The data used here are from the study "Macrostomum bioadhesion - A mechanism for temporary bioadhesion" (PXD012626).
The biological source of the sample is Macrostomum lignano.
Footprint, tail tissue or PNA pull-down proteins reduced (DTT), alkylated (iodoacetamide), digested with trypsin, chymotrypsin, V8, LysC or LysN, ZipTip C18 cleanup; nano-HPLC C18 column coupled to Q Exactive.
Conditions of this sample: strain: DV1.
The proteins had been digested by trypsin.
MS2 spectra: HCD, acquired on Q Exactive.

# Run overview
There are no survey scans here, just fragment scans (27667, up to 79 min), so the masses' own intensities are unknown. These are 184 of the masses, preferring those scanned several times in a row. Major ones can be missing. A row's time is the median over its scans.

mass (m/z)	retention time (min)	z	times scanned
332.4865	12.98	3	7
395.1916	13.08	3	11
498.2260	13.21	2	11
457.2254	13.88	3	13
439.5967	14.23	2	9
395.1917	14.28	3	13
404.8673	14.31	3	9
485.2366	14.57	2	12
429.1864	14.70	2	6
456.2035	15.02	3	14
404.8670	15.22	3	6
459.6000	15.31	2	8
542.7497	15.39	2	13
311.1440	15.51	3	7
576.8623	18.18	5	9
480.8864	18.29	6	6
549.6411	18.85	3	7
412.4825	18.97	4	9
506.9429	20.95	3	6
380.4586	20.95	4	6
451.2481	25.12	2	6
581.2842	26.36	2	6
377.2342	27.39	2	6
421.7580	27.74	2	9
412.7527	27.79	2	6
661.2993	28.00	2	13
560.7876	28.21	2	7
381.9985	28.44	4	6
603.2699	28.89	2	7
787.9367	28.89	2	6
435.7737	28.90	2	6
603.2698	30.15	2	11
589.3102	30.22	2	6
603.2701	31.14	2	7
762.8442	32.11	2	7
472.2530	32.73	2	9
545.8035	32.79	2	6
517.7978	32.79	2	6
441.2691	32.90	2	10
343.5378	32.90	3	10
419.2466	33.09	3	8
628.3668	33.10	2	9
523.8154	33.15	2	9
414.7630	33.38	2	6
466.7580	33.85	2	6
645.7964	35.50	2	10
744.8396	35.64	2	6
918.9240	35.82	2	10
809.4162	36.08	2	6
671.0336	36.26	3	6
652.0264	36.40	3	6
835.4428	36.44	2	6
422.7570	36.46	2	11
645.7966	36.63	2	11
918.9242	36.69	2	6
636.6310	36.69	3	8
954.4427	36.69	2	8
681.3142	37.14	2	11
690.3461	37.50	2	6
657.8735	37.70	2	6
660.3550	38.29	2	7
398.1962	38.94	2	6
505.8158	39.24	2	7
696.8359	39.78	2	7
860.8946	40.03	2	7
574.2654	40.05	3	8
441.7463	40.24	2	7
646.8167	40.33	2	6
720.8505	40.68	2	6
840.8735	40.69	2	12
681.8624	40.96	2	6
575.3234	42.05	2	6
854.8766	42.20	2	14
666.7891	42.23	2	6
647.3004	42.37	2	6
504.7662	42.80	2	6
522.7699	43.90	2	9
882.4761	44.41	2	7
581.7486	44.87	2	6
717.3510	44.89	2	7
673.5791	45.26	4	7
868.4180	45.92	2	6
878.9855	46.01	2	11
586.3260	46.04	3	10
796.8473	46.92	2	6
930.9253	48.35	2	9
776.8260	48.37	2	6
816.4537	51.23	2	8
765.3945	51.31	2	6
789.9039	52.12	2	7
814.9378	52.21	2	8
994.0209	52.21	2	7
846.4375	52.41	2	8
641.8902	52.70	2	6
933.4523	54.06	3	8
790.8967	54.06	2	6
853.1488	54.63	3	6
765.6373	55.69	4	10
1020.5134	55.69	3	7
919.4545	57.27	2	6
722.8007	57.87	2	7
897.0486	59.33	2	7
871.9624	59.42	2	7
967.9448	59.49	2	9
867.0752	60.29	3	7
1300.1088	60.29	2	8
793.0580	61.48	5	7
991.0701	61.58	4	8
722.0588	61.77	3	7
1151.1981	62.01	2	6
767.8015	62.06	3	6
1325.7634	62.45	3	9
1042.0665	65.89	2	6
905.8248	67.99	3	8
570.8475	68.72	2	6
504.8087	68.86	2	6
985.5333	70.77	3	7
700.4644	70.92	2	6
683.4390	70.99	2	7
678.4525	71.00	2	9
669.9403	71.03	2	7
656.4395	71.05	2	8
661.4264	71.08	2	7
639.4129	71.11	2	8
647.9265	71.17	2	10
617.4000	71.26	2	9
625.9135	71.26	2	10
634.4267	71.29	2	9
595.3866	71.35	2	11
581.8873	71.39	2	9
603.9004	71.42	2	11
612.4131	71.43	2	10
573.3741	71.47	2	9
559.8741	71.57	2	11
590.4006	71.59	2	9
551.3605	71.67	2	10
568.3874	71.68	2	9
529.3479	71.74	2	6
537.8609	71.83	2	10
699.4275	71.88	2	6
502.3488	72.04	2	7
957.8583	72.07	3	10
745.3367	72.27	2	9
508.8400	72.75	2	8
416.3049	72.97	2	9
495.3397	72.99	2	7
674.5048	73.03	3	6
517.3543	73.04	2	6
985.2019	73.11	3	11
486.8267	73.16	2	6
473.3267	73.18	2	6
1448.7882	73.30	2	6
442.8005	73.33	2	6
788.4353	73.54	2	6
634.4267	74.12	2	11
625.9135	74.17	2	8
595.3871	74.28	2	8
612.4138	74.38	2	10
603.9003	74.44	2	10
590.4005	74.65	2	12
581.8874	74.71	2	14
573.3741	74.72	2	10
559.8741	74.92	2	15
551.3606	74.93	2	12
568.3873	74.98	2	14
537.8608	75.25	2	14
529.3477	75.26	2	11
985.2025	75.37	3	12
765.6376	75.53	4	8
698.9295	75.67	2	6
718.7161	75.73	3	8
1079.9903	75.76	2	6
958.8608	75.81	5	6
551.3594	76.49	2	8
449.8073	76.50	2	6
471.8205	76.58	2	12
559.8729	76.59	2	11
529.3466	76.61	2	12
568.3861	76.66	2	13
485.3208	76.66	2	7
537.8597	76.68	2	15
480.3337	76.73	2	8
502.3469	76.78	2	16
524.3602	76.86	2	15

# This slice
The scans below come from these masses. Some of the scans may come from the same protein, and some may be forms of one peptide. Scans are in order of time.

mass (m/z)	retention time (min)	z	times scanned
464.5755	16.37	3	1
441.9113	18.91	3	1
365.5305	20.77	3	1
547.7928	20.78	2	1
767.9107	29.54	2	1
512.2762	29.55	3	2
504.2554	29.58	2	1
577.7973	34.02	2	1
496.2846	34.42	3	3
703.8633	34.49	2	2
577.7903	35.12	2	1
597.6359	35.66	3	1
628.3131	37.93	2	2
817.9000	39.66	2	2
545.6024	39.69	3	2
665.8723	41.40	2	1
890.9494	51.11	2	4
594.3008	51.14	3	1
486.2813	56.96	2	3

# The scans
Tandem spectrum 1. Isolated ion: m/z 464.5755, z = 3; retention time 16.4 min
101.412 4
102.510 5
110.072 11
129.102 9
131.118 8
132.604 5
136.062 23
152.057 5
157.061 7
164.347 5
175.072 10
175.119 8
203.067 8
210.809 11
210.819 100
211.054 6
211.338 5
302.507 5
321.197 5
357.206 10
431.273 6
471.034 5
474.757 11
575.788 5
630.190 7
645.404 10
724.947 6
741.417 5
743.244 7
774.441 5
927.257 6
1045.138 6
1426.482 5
Proposed sequence: IQSDSSETIKQR
Certainty: good
Assigned peaks:
  175.119 y1
  431.273 y3
  645.404 y5
  774.441 y6
  474.757 y8^2
  575.788 y10^2

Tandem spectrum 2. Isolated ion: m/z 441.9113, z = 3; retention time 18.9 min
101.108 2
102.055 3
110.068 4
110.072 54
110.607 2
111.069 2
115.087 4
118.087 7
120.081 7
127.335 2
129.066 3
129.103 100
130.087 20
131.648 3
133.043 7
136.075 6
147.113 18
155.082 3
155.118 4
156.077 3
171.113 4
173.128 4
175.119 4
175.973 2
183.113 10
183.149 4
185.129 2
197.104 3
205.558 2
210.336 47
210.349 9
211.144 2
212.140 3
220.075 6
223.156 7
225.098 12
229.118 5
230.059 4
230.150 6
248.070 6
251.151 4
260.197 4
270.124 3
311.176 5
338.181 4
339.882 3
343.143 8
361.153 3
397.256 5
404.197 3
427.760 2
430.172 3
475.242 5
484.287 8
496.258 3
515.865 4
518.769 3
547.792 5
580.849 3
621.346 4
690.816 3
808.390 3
Proposed sequence: TKC(cam)SLLHSHIK
Certainty: good
Assigned peaks:
  147.113 y1
  260.197 y2
  397.256 y3
  484.287 y4
  621.346 y5
  311.176 y5^2
  547.792 y9^2
  230.150 b2
  129.103 y1-H2O
  130.087 y1-NH3
  212.140 b2-H2O
  338.181 int LHS
  343.143 int C(cam)SL-H2O
  361.153 int C(cam)SL
  475.242 int LHSH
  101.108 imm K
  110.072 imm H
  133.043 imm C(cam)

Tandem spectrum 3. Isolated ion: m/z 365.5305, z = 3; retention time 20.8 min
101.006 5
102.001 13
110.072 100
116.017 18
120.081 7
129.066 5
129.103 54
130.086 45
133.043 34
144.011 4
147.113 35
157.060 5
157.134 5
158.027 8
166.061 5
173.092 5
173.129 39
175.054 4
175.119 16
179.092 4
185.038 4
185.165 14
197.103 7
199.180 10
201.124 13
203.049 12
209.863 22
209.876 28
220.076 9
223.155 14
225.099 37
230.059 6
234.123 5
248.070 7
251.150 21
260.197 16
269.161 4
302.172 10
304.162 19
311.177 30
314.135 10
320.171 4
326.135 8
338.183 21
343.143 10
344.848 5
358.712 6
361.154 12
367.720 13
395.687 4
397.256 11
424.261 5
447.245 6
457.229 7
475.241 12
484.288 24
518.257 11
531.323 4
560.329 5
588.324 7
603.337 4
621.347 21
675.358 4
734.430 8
Relative to scan 2, this peptide measures about 229.14 Da lighter. Recurring here: that scan's y1, y2, y3, y4, y5 and y5^2.
Proposed sequence: C(cam)SLLHSHIK
Certainty: firm
Assigned peaks:
  147.113 y1
  260.197 y2
  397.256 y3
  484.288 y4
  621.347 y5
  311.177 y5^2
  734.430 y6
  367.720 y6^2
  424.261 y7^2
  248.070 b2
  361.154 b3
  129.103 y1-H2O
  130.086 y1-NH3
  603.337 y5-H2O
  302.172 y5-H2O^2
  358.712 y6-H2O^2
  230.059 b2-H2O
  343.143 b3-H2O
  133.043 a1
  220.076 a2
  173.129 int SL-CO
  197.103 int HS-CO
  201.124 int SL
  223.155 int LH-CO
  225.099 int HS
  251.150 int LH
  320.171 int LHS-H2O
  338.183 int LHS
  475.241 int LHSH
  110.072 imm H

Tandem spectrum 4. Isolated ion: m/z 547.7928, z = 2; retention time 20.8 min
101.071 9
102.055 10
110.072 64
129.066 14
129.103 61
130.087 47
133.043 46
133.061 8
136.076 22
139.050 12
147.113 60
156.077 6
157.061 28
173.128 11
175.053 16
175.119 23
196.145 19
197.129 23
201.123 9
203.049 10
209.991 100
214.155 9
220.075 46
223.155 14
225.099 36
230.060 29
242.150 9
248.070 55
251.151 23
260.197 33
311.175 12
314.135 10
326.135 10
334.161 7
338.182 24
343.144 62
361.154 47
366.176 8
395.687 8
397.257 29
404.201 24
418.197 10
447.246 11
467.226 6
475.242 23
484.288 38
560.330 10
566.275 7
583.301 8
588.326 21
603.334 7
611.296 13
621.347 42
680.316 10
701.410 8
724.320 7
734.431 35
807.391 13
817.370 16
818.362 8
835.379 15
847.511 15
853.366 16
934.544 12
The same neutral mass as scan 3, in a different charge state and at about the same time. The peaks in common include scan 3's b3, y1, y2, y3, y4, y5, y5^2 and y6.
Proposed sequence: C(cam)SLLHSHIK
Certainty: firm
Assigned peaks:
  147.113 y1
  260.197 y2
  397.257 y3
  484.288 y4
  621.347 y5
  311.175 y5^2
  734.431 y6
  847.511 y7
  934.544 y8
  248.070 b2
  361.154 b3
  611.296 b5
  835.379 b7
  418.197 b7^2
  129.103 y1-H2O
  130.087 y1-NH3
  603.334 y5-H2O
  230.060 b2-H2O
  343.144 b3-H2O
  680.316 b6-H2O
  817.370 b7-H2O
  133.043 a1
  220.075 a2
  583.301 a5
  807.391 a7
  173.128 int SL-CO
  201.123 int SL
  223.155 int LH-CO
  225.099 int HS
  251.151 int LH
  338.182 int LHS
  475.242 int LHSH
  110.072 imm H

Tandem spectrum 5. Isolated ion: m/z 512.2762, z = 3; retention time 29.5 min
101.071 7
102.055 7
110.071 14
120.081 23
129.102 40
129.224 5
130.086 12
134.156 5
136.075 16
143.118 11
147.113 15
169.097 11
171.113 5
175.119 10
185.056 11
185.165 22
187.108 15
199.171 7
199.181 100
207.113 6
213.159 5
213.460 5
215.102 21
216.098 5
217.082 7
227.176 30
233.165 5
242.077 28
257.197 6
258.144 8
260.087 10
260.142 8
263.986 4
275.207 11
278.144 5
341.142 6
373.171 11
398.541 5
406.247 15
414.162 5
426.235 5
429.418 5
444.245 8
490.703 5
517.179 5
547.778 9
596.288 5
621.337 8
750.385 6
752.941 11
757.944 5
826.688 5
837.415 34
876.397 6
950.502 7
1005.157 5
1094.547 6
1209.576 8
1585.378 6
Proposed sequence: LLVDSGLSESQMKK
Certainty: firm
Assigned peaks:
  147.113 y1
  275.207 y2
  406.247 y3
  621.337 y5
  750.385 y6
  837.415 y7
  950.502 y8
  1094.547 y10
  547.778 y10^2
  1209.576 y11
  227.176 b2
  129.102 y1-H2O
  130.086 y1-NH3
  257.197 y2-H2O
  596.288 y11-H2O^2
  199.181 a2
  242.077 int DSG-H2O
  258.144 int SGL
  260.087 int DSG
  373.171 int DSGL
  101.071 imm Q
  102.055 imm E

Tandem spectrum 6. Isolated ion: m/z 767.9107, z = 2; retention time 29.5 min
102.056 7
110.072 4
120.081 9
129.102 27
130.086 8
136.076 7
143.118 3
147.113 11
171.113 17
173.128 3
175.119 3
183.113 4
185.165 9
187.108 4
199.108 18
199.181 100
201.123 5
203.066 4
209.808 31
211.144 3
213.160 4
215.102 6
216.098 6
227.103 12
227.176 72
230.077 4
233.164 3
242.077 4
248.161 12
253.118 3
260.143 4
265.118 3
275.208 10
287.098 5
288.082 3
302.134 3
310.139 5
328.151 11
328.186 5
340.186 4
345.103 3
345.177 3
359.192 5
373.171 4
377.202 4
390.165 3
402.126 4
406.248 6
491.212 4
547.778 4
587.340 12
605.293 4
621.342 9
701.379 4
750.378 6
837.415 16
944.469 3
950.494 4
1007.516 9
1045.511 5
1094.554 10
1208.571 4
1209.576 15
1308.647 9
The same neutral mass as scan 5, at another charge and at about the same time. Recurring here: scan 5's y3, y5, y6, y7, y8, y10, y10^2 and y11.
Proposed sequence: LLVDSGLSESQMKK
Certainty: firm
Assigned peaks:
  147.113 y1
  275.208 y2
  406.248 y3
  621.342 y5
  750.378 y6
  837.415 y7
  950.494 y8
  1007.516 y9
  1094.554 y10
  547.778 y10^2
  1209.576 y11
  605.293 y11^2
  1308.647 y12
  227.176 b2
  129.102 y1-H2O
  130.086 y1-NH3
  199.181 a2
  143.118 int GL-CO
  171.113 int GL
  173.128 int LS-CO
  183.113 int LS-H2O
  185.165 int LV-CO
  187.108 int VD-CO
  201.123 int LS
  203.066 int DS
  213.160 int LV
  215.102 int VD
  216.098 int SQ
  260.143 int MK
  302.134 int VDS
  328.186 int LVD
  345.177 int SGLS
  373.171 int DSGL
  102.056 imm E
Looks chimeric with: TPEYTNENPLETK (2+, m/z 768.36): b2 199.108, y2 248.161, b3 328.151, y3 377.202, b4 491.212, y5 587.340, y6 701.379, y8 944.469, y9 1045.511

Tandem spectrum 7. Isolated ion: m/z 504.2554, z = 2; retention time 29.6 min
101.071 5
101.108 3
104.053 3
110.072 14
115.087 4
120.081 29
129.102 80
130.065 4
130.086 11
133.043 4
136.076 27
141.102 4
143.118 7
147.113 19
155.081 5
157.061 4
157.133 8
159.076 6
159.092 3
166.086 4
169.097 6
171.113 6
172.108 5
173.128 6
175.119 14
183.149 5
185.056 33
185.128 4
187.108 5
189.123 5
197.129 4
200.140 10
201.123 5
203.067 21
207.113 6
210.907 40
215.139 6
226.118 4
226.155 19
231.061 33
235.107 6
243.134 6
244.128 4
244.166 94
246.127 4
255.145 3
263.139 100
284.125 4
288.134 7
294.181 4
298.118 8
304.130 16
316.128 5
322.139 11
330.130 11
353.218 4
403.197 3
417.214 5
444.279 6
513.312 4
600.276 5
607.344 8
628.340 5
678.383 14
Proposed sequence: DDVAYSIPK
Certainty: firm
Assigned peaks:
  147.113 y1
  244.166 y2
  444.279 y4
  607.344 y5
  678.383 y6
  231.061 b2
  330.130 b3
  129.102 y1-H2O
  130.086 y1-NH3
  226.155 y2-H2O
  203.067 a2
  304.130 int AYS-H2O
  322.139 int AYS
  101.108 imm K
  136.076 imm Y

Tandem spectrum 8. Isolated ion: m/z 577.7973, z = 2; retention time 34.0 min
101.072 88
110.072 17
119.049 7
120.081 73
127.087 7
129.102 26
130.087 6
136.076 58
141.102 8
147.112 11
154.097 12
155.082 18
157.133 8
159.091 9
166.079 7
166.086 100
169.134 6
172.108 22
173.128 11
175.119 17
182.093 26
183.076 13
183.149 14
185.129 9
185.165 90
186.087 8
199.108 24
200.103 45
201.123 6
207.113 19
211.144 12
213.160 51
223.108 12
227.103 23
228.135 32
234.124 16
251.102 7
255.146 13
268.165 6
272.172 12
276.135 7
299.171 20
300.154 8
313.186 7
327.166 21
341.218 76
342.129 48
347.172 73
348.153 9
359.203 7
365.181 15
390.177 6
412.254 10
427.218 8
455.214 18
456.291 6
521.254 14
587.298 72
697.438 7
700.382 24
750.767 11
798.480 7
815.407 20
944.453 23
Proposed sequence: LPEDLPMSPR
Certainty: firm
Assigned peaks:
  175.119 y1
  272.172 y2
  359.203 y3
  587.298 y5
  700.382 y6
  815.407 y7
  944.453 y8
  521.254 y9^2
  211.144 b2
  455.214 b4
  255.146 y2-NH3
  183.149 a2
  427.218 a4

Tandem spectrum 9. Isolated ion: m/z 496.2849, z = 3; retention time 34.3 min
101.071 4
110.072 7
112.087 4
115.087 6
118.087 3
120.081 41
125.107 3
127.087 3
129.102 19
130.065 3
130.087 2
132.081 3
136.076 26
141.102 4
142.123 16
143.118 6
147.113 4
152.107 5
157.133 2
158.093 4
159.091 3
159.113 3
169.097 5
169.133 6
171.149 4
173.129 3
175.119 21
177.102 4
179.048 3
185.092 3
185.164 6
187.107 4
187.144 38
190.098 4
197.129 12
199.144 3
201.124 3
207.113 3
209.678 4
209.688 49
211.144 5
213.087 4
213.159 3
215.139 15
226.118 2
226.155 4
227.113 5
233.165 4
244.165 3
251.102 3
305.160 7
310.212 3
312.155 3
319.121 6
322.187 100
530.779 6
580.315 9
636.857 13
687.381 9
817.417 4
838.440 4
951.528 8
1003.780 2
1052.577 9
Proposed sequence: ITIVSRPSPVDFR
Certainty: firm
Assigned peaks:
  175.119 y1
  322.187 y2
  817.417 y7
  530.779 y9^2
  580.315 y10^2
  636.857 y11^2
  687.381 y12^2
  215.139 b2
  158.093 y1-NH3
  305.160 y2-NH3
  197.129 b2-H2O
  310.212 b3-H2O
  187.144 a2
  159.113 int VS-CO
  169.097 int VS-H2O
  185.092 int PS
  185.164 int IV-CO
  187.107 int VS
  213.159 int IV
  312.155 int PVD
  112.087 imm R-NH3
  120.081 imm F

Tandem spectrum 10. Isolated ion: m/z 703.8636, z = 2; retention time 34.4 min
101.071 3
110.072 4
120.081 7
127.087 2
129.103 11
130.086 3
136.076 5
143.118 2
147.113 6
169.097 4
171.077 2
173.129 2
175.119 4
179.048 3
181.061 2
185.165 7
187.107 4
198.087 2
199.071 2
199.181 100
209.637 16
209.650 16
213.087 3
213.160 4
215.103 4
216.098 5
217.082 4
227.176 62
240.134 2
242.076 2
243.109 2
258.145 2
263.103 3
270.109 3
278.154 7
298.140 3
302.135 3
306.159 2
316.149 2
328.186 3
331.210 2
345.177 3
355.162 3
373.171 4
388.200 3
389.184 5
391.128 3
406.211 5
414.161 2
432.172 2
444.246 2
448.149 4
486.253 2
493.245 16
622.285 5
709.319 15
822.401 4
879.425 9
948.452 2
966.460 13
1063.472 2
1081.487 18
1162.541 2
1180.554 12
Against scan 5, the neutral mass is about 128.09 Da lighter. Recurring here: scan 5's b2 and y1. Shifted by that mass: scan 5's y3 to 278.154 (y2 here), y5 to 493.245 (y4 here), y6 to 622.285 (y5 here), y7 to 709.319 (y6 here), y8 to 822.401 (y7 here).
Proposed sequence: LLVDSGLSESQMK
Certainty: firm
Assigned peaks:
  147.113 y1
  278.154 y2
  406.211 y3
  493.245 y4
  622.285 y5
  709.319 y6
  355.162 y6^2
  822.401 y7
  879.425 y8
  966.460 y9
  1081.487 y10
  1180.554 y11
  227.176 b2
  129.103 y1-H2O
  130.086 y1-NH3
  388.200 y3-H2O
  389.184 y3-NH3
  948.452 y9-H2O
  1063.472 y10-H2O
  1162.541 y11-H2O
  199.181 a2
  185.165 int LV-CO
  187.107 int VD-CO
  198.087 int SQ-H2O
  199.071 int SE-H2O
  213.160 int LV
  215.103 int VD
  216.098 int SQ
  217.082 int SE
  240.134 int SGL-H2O
  258.145 int SGL
  302.135 int VDS
  328.186 int LVD
  345.177 int SGLS
  373.171 int DSGL
  432.172 int SESQ
  101.071 imm Q

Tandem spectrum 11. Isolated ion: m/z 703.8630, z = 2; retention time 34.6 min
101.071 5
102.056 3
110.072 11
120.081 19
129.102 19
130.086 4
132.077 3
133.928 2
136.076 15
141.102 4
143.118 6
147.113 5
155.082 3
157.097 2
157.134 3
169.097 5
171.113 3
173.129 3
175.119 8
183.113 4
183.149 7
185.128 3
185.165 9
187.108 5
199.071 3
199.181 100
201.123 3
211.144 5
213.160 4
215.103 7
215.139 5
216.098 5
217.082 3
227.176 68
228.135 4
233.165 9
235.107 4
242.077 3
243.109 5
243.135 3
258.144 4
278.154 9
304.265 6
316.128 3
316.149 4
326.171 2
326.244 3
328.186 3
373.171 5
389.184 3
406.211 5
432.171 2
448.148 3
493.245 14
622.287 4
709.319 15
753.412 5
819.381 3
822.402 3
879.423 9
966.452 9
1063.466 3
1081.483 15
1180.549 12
Same precursor as scan 10 and at about the same time. The peaks in common include scan 10's y4, y5, y6, y7, y8, y9, y10 and y11.
Proposed sequence: LLVDSGLSESQMK
Certainty: firm
Assigned peaks:
  147.113 y1
  278.154 y2
  406.211 y3
  493.245 y4
  622.287 y5
  709.319 y6
  822.402 y7
  879.423 y8
  966.452 y9
  1081.483 y10
  1180.549 y11
  227.176 b2
  326.244 b3
  129.102 y1-H2O
  130.086 y1-NH3
  389.184 y3-NH3
  1063.466 y10-H2O
  199.181 a2
  143.118 int GL-CO
  171.113 int GL
  173.129 int LS-CO
  183.113 int LS-H2O
  185.165 int LV-CO
  187.108 int VD-CO
  199.071 int SE-H2O
  201.123 int LS
  213.160 int LV
  215.103 int VD
  216.098 int SQ
  217.082 int SE
  258.144 int SGL
  328.186 int LVD
  373.171 int DSGL
  432.171 int SESQ
  101.071 imm Q
  102.056 imm E

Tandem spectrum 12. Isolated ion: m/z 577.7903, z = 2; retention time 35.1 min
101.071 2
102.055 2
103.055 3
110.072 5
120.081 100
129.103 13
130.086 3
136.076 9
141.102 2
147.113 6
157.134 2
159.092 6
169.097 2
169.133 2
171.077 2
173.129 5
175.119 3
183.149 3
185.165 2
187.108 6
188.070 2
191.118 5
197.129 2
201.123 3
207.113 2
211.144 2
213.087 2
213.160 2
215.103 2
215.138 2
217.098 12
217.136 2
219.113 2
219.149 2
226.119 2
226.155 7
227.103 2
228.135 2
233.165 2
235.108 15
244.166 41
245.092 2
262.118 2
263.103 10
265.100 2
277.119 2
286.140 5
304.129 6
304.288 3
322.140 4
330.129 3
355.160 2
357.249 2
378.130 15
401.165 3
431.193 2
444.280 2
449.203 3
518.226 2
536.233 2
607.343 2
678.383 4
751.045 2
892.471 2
Relative to scan 7, the neutral mass is about 147.07 Da heavier. The peaks in common include that scan's y1, y2, y4, y5 and y6. Moved by the same mass: scan 7's b2 to 378.130 (b3 here).
Proposed sequence: FDDVAYSIPK
Certainty: firm
Assigned peaks:
  147.113 y1
  244.166 y2
  357.249 y3
  444.280 y4
  607.343 y5
  678.383 y6
  892.471 y8
  263.103 b2
  378.130 b3
  129.103 y1-H2O
  130.086 y1-NH3
  226.155 y2-H2O
  245.092 b2-H2O
  235.108 a2
  173.129 int SI-CO
  183.149 int IP-CO
  187.108 int DV-CO
  201.123 int SI
  211.144 int IP
  215.103 int DV
  286.140 int DVA
  304.129 int AYS-H2O
  322.140 int AYS
  330.129 int DDV
  401.165 int DDVA
  449.203 int DVAY
  120.081 imm F
  136.076 imm Y

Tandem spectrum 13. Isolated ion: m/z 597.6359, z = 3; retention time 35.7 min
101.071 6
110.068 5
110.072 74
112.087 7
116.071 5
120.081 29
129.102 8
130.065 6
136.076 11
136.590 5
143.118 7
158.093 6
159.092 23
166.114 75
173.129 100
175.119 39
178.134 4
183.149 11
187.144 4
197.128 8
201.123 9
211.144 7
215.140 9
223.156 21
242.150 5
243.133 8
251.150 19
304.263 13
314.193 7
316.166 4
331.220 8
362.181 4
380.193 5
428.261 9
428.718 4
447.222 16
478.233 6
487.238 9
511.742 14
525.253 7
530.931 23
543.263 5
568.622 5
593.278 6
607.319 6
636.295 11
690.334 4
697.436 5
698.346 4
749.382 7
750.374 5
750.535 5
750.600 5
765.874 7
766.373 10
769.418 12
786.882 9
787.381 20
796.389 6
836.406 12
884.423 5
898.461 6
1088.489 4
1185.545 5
Proposed sequence: SLPLRSDEWFNDRR
Certainty: fair
Assigned peaks:
  175.119 y1
  331.220 y2
  166.114 y2^2
  447.222 y6^2
  511.742 y7^2
  530.931 y12^3
  568.622 y13^3
  201.123 b2
  769.418 b7
  898.461 b8
  158.093 y1-NH3
  314.193 y2-NH3
  543.263 y4-NH3
  690.334 y5-NH3
  786.882 y12-H2O^2
  787.381 y12-NH3^2
  173.129 a2
  183.149 int LP-CO
  211.144 int LP
  698.346 int PLRSDE
  112.087 imm R-NH3
  120.081 imm F
  159.092 imm W
Looks chimeric with: HLEINPDHSIC(cam)GMLR (3+, m/z 597.96): b2 251.150, b3 380.193, b5 607.319, y5 636.295, y6 749.382, y7 836.406, y9 1088.489, y10 1185.545

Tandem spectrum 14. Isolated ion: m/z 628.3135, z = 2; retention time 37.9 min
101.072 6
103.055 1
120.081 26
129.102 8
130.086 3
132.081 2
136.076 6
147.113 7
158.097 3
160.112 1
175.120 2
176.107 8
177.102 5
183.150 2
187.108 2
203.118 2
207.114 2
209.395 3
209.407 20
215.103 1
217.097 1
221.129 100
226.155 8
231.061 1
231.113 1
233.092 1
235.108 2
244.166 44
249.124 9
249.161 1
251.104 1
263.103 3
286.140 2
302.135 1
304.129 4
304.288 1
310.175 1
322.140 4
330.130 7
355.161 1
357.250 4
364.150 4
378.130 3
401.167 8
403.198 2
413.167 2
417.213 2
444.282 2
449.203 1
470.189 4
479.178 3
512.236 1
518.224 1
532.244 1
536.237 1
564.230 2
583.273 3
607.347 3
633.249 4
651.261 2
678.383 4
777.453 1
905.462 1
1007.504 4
Against scan 12, this peptide measures about 101.05 Da heavier. Recurring here: that scan's y1, y2, y3, y4, y5 and y6. Moved by the same mass: scan 12's b2 to 364.150 (b3 here), b3 to 479.178 (b4 here).
Proposed sequence: TFDDVAYSIPK
Certainty: firm
Assigned peaks:
  147.113 y1
  244.166 y2
  357.250 y3
  444.282 y4
  607.347 y5
  678.383 y6
  777.453 y7
  1007.504 y9
  249.124 b2
  364.150 b3
  479.178 b4
  129.102 y1-H2O
  130.086 y1-NH3
  226.155 y2-H2O
  231.113 b2-H2O
  221.129 a2
  187.108 int DV-CO
  207.114 int AY-CO
  215.103 int DV
  231.061 int DD
  233.092 int YS-H2O
  235.108 int AY
  251.104 int YS
  263.103 int FD
  286.140 int DVA
  304.129 int AYS-H2O
  322.140 int AYS
  330.130 int DDV
  378.130 int FDD
  401.167 int DDVA
  449.203 int DVAY
  120.081 imm F
  136.076 imm Y

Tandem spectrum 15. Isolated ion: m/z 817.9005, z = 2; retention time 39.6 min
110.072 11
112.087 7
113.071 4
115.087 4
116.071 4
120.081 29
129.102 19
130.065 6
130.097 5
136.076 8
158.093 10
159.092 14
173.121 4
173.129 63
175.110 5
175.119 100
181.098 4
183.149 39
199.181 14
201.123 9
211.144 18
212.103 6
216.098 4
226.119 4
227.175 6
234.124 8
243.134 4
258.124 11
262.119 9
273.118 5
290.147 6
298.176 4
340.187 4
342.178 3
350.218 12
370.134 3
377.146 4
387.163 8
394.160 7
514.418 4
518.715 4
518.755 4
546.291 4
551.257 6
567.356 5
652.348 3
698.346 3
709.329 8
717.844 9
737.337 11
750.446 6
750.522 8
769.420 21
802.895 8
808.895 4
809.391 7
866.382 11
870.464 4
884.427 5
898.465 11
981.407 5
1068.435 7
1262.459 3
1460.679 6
Proposed sequence: SLPLRSDEWFNDR
Certainty: firm
Assigned peaks:
  175.119 y1
  290.147 y2
  551.257 y4
  737.337 y5
  866.382 y6
  981.407 y7
  1068.435 y8
  717.844 y11^2
  201.123 b2
  298.176 b3
  567.356 b5
  769.420 b7
  898.465 b8
  1460.679 b12
  158.093 y1-NH3
  273.118 y2-NH3
  387.163 y3-NH3
  709.329 y11-NH3^2
  173.129 a2
  870.464 a8
  808.895 precursor-H2O^2
  809.391 precursor-NH3^2
  183.149 int LP-CO
  211.144 int LP
  234.124 int FN-CO
  262.119 int FN
  377.146 int FND
  698.346 int PLRSDE
  112.087 imm R-NH3
  120.081 imm F
  159.092 imm W

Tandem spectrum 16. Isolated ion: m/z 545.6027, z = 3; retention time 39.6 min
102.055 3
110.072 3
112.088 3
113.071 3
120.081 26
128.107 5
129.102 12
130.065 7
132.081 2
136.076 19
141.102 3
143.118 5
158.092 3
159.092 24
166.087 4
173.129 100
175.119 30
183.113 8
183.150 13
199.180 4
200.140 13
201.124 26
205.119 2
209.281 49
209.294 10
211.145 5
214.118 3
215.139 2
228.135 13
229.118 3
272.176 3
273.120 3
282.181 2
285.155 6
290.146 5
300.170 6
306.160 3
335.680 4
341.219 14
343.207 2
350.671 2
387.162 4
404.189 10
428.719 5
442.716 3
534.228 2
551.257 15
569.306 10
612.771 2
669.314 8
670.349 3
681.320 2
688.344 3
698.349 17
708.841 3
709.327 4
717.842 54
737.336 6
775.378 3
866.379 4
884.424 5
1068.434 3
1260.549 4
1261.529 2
The same neutral mass as scan 15, at another charge and at about the same time. The peaks in common include scan 15's b2, y1, y2, y4, y5, y6, y8 and y11^2.
Proposed sequence: SLPLRSDEWFNDR
Certainty: firm
Assigned peaks:
  175.119 y1
  290.146 y2
  404.189 y3
  551.257 y4
  737.336 y5
  866.379 y6
  1068.434 y8
  612.771 y9^2
  669.314 y10^2
  717.842 y11^2
  201.124 b2
  158.092 y1-NH3
  273.120 y2-NH3
  387.162 y3-NH3
  534.228 y4-NH3
  708.841 y11-H2O^2
  709.327 y11-NH3^2
  183.113 b2-H2O
  173.129 a2
  183.150 int LP-CO
  211.145 int LP
  569.306 int PLRSD
  698.349 int PLRSDE
  102.055 imm E
  112.088 imm R-NH3
  120.081 imm F
  159.092 imm W

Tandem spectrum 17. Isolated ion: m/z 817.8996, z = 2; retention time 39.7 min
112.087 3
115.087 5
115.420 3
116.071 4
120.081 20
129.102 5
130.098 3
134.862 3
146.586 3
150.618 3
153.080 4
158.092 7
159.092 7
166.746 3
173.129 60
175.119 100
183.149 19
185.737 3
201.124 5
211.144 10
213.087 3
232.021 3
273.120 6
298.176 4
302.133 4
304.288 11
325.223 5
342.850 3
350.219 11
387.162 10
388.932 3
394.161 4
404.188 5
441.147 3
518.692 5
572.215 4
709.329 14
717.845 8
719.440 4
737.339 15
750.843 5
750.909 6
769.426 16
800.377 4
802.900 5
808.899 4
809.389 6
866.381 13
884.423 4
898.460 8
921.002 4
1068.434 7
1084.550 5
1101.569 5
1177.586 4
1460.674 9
The same neutral mass as scan 16, at another charge and at about the same time. Shared peaks include scan 16's b2, y1, y3, y5, y6, y8 and y11^2.
Proposed sequence: SLPLRSDEWFNDR
Certainty: firm
Assigned peaks:
  175.119 y1
  404.188 y3
  737.339 y5
  866.381 y6
  1068.434 y8
  717.845 y11^2
  201.124 b2
  298.176 b3
  769.426 b7
  898.460 b8
  1084.550 b9
  1460.674 b12
  158.092 y1-NH3
  273.120 y2-NH3
  387.162 y3-NH3
  709.329 y11-NH3^2
  173.129 a2
  808.899 precursor-H2O^2
  809.389 precursor-NH3^2
  183.149 int LP-CO
  211.144 int LP
  112.087 imm R-NH3
  120.081 imm F
  159.092 imm W

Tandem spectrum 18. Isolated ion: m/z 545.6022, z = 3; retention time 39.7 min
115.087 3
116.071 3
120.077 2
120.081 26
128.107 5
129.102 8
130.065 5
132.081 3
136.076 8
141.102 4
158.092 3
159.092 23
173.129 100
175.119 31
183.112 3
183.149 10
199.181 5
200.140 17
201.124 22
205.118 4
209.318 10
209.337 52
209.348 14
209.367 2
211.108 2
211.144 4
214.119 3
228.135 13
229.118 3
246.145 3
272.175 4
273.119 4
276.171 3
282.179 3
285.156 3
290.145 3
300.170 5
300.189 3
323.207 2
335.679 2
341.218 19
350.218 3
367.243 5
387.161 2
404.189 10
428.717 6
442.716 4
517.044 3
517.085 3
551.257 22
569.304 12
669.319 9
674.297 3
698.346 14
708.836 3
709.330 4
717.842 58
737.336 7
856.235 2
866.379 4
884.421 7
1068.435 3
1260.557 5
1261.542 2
The same neutral mass as scan 17, at another charge and at about the same time. The peaks in common include scan 17's b2, y1, y3, y5, y6, y8 and y11^2.
Proposed sequence: SLPLRSDEWFNDR
Certainty: firm
Assigned peaks:
  175.119 y1
  290.145 y2
  404.189 y3
  551.257 y4
  737.336 y5
  866.379 y6
  1068.435 y8
  669.319 y10^2
  717.842 y11^2
  201.124 b2
  158.092 y1-NH3
  273.119 y2-NH3
  387.161 y3-NH3
  708.836 y11-H2O^2
  709.330 y11-NH3^2
  183.112 b2-H2O
  173.129 a2
  183.149 int LP-CO
  211.144 int LP
  367.243 int PLR
  569.304 int PLRSD
  698.346 int PLRSDE
  120.081 imm F
  159.092 imm W

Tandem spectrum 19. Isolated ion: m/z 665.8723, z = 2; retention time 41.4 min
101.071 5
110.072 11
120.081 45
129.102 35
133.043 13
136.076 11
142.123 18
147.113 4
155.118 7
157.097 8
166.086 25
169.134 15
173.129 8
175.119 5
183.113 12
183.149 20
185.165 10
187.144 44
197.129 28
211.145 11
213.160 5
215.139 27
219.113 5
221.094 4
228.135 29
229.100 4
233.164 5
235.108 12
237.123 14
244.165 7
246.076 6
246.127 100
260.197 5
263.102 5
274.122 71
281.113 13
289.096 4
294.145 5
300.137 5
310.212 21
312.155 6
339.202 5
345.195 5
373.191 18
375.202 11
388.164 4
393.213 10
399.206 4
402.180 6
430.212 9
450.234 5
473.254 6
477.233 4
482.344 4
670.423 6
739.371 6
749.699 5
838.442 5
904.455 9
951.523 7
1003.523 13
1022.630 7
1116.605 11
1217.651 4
Proposed sequence: ITIVSRPSPVDF
Certainty: firm
Assigned peaks:
  166.086 y1
  281.113 y2
  477.233 y4
  904.455 y8
  1003.523 y9
  1116.605 y10
  1217.651 y11
  215.139 b2
  670.423 b6
  263.102 y2-H2O
  197.129 b2-H2O
  310.212 b3-H2O
  187.144 a2
  312.155 int PVD
  120.081 imm F

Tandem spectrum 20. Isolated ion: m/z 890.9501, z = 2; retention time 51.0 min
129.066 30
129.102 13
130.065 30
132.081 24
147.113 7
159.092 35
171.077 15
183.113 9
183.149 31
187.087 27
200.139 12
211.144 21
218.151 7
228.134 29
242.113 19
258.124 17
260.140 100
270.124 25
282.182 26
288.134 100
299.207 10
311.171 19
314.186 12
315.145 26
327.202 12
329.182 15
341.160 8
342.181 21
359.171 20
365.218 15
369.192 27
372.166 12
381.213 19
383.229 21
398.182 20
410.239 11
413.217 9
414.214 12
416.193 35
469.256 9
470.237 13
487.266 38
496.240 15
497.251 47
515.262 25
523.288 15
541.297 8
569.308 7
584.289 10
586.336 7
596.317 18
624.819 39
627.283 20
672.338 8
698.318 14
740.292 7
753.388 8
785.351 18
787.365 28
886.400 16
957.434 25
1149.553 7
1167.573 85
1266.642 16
Proposed sequence: TWAGVVPIATSAMDYAK
Certainty: firm
Assigned peaks:
  147.113 y1
  218.151 y2
  381.213 y3
  496.240 y4
  627.283 y5
  698.318 y6
  785.351 y7
  886.400 y8
  957.434 y9
  1167.573 y11
  584.289 y11^2
  1266.642 y12
  288.134 b2
  359.171 b3
  416.193 b4
  515.262 b5
  129.102 y1-H2O
  200.139 y2-H2O
  1149.553 y11-H2O
  624.819 y12-H2O^2
  270.124 b2-H2O
  341.160 b3-H2O
  398.182 b4-H2O
  497.251 b5-H2O
  596.317 b6-H2O
  260.140 a2
  487.266 a5
  129.066 int AG
  183.149 int PI-CO
  211.144 int PI
  228.134 int AGV
  258.124 int WA
  282.182 int PIA
  315.145 int WAG
  327.202 int AGVV
  383.229 int PIAT
  414.214 int WAGV
  541.297 int PIATSA
  159.092 imm W

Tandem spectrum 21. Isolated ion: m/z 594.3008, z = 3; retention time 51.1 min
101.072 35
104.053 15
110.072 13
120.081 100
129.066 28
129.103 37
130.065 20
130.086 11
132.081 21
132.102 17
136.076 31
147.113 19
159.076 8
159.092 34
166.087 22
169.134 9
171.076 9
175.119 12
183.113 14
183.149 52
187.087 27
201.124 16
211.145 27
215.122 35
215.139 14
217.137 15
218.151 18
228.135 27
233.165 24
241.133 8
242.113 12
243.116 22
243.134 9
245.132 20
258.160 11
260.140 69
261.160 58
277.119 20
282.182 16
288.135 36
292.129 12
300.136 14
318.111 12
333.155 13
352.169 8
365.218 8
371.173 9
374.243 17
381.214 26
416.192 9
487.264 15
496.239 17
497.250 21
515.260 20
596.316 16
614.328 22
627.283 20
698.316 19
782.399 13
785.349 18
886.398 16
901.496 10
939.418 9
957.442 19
Same neutral mass as scan 20, at another charge and at about the same time. Shared peaks include that scan's y2, y3, y4, y5, y6, y7, y8 and y9.
Proposed sequence: TWAGVVPIATSAMDYAK
Certainty: firm
Assigned peaks:
  147.113 y1
  218.151 y2
  381.214 y3
  496.239 y4
  627.283 y5
  698.316 y6
  785.349 y7
  886.398 y8
  957.442 y9
  288.135 b2
  416.192 b4
  515.260 b5
  614.328 b6
  129.103 y1-H2O
  130.086 y1-NH3
  201.124 y2-NH3
  939.418 y9-H2O
  497.250 b5-H2O
  596.316 b6-H2O
  260.140 a2
  487.264 a5
  228.135 int AGV
  282.182 int PIA
  318.111 int AMD
  104.053 imm M
  136.076 imm Y
  159.092 imm W

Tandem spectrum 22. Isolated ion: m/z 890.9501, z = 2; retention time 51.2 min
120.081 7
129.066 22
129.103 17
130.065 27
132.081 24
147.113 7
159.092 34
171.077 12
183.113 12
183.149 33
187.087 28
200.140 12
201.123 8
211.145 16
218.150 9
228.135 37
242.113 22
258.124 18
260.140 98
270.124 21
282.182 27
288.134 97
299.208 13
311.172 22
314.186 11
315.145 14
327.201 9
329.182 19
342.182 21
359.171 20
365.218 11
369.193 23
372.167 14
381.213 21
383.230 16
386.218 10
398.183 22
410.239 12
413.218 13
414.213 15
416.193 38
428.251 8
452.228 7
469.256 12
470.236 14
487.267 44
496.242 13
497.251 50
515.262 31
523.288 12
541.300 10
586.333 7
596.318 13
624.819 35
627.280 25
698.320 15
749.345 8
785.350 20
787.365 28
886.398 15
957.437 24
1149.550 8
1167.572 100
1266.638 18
Same precursor as scan 20 and at about the same time. Recurring here: that scan's y4, y5, y6, y7, y8, y9, y11 and y12.
Proposed sequence: TWAGVVPIATSAMDYAK
Certainty: firm
Assigned peaks:
  147.113 y1
  218.150 y2
  381.213 y3
  496.242 y4
  627.280 y5
  698.320 y6
  785.350 y7
  886.398 y8
  957.437 y9
  1167.572 y11
  1266.638 y12
  288.134 b2
  359.171 b3
  416.193 b4
  515.262 b5
  129.103 y1-H2O
  200.140 y2-H2O
  201.123 y2-NH3
  624.819 y12-H2O^2
  270.124 b2-H2O
  398.183 b4-H2O
  497.251 b5-H2O
  596.318 b6-H2O
  260.140 a2
  487.267 a5
  129.066 int AG
  183.149 int PI-CO
  211.145 int PI
  228.135 int AGV
  258.124 int WA
  282.182 int PIA
  315.145 int WAG
  327.201 int AGVV
  383.230 int PIAT
  414.213 int WAGV
  541.300 int PIATSA
  159.092 imm W

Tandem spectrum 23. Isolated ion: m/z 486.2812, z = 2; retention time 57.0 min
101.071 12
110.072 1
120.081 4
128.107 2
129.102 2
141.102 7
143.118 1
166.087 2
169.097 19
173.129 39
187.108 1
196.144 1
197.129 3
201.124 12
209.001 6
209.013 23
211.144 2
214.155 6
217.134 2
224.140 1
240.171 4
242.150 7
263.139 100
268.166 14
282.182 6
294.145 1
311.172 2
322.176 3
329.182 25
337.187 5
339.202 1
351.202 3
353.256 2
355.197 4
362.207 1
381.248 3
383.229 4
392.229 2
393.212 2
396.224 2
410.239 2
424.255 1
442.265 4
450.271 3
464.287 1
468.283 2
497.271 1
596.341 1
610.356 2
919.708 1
Proposed sequence: SIQLPAVPF
Certainty: firm
Assigned peaks:
  166.087 y1
  263.139 y2
  362.207 y3
  201.124 b2
  329.182 b3
  442.265 b4
  610.356 b6
  311.172 b3-H2O
  424.255 b4-H2O
  173.129 a2
  141.102 int PA-CO
  169.097 int PA
  197.129 int VP
  211.144 int LP
  214.155 int IQ-CO
  242.150 int IQ
  268.166 int PAV
  282.182 int LPA
  339.202 int QLP
  381.248 int LPAV
  410.239 int QLPA
  101.071 imm Q
  120.081 imm F

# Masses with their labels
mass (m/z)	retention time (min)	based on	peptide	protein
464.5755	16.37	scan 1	IQSDSSETIKQR	VWFD domain-containing protein (A0A267G4B8)
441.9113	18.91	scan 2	TKC(cam)SLLHSHIK	VWFD domain-containing protein (A0A267G4B8)
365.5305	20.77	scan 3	C(cam)SLLHSHIK	VWFD domain-containing protein (A0A267G4B8)
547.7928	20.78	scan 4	C(cam)SLLHSHIK	VWFD domain-containing protein (A0A267G4B8)
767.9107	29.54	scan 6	LLVDSGLSESQMKK	VWFD domain-containing protein (A0A267G4B8)
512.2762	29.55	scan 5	LLVDSGLSESQMKK	VWFD domain-containing protein (A0A267G4B8)
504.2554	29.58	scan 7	DDVAYSIPK	VWFD domain-containing protein (A0A267G4B8)
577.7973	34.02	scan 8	LPEDLPMSPR	VWFD domain-containing protein (A0A267G4B8)
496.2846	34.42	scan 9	ITIVSRPSPVDFR	VWFD domain-containing protein (A0A267G4B8)
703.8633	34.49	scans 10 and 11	LLVDSGLSESQMK	VWFD domain-containing protein (A0A267G4B8)
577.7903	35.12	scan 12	FDDVAYSIPK	VWFD domain-containing protein (A0A267G4B8)
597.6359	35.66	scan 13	SLPLRSDEWFNDRR (uncertain)	VWFD domain-containing protein (A0A267G4B8), if the peptide is right
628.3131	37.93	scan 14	TFDDVAYSIPK	VWFD domain-containing protein (A0A267G4B8)
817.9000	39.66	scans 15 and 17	SLPLRSDEWFNDR	VWFD domain-containing protein (A0A267G4B8)
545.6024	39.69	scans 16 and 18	SLPLRSDEWFNDR	VWFD domain-containing protein (A0A267G4B8)
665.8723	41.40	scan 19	ITIVSRPSPVDF	VWFD domain-containing protein (A0A267G4B8)
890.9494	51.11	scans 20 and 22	TWAGVVPIATSAMDYAK	VWFD domain-containing protein (A0A267G4B8)
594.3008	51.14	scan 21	TWAGVVPIATSAMDYAK	VWFD domain-containing protein (A0A267G4B8)
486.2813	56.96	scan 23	SIQLPAVPF	VWFD domain-containing protein (A0A267G4B8)

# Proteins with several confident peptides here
- Scans 1, 2, 3, 4, 5, 6, 7, 8, 9, 10, 11, 12, 14, 15, 16, 17, 18, 19, 20, 21, 22 and 23: 14 peptides of VWFD domain-containing protein (BOX15_Mlig008746g5, A0A267G4B8). These scans cover residues 1212-1223, 1270-1292, 1323-1336, 1429-1441, 1458-1483 and 1487-1508 of its 2152 residues. Scan 13 may belong here too.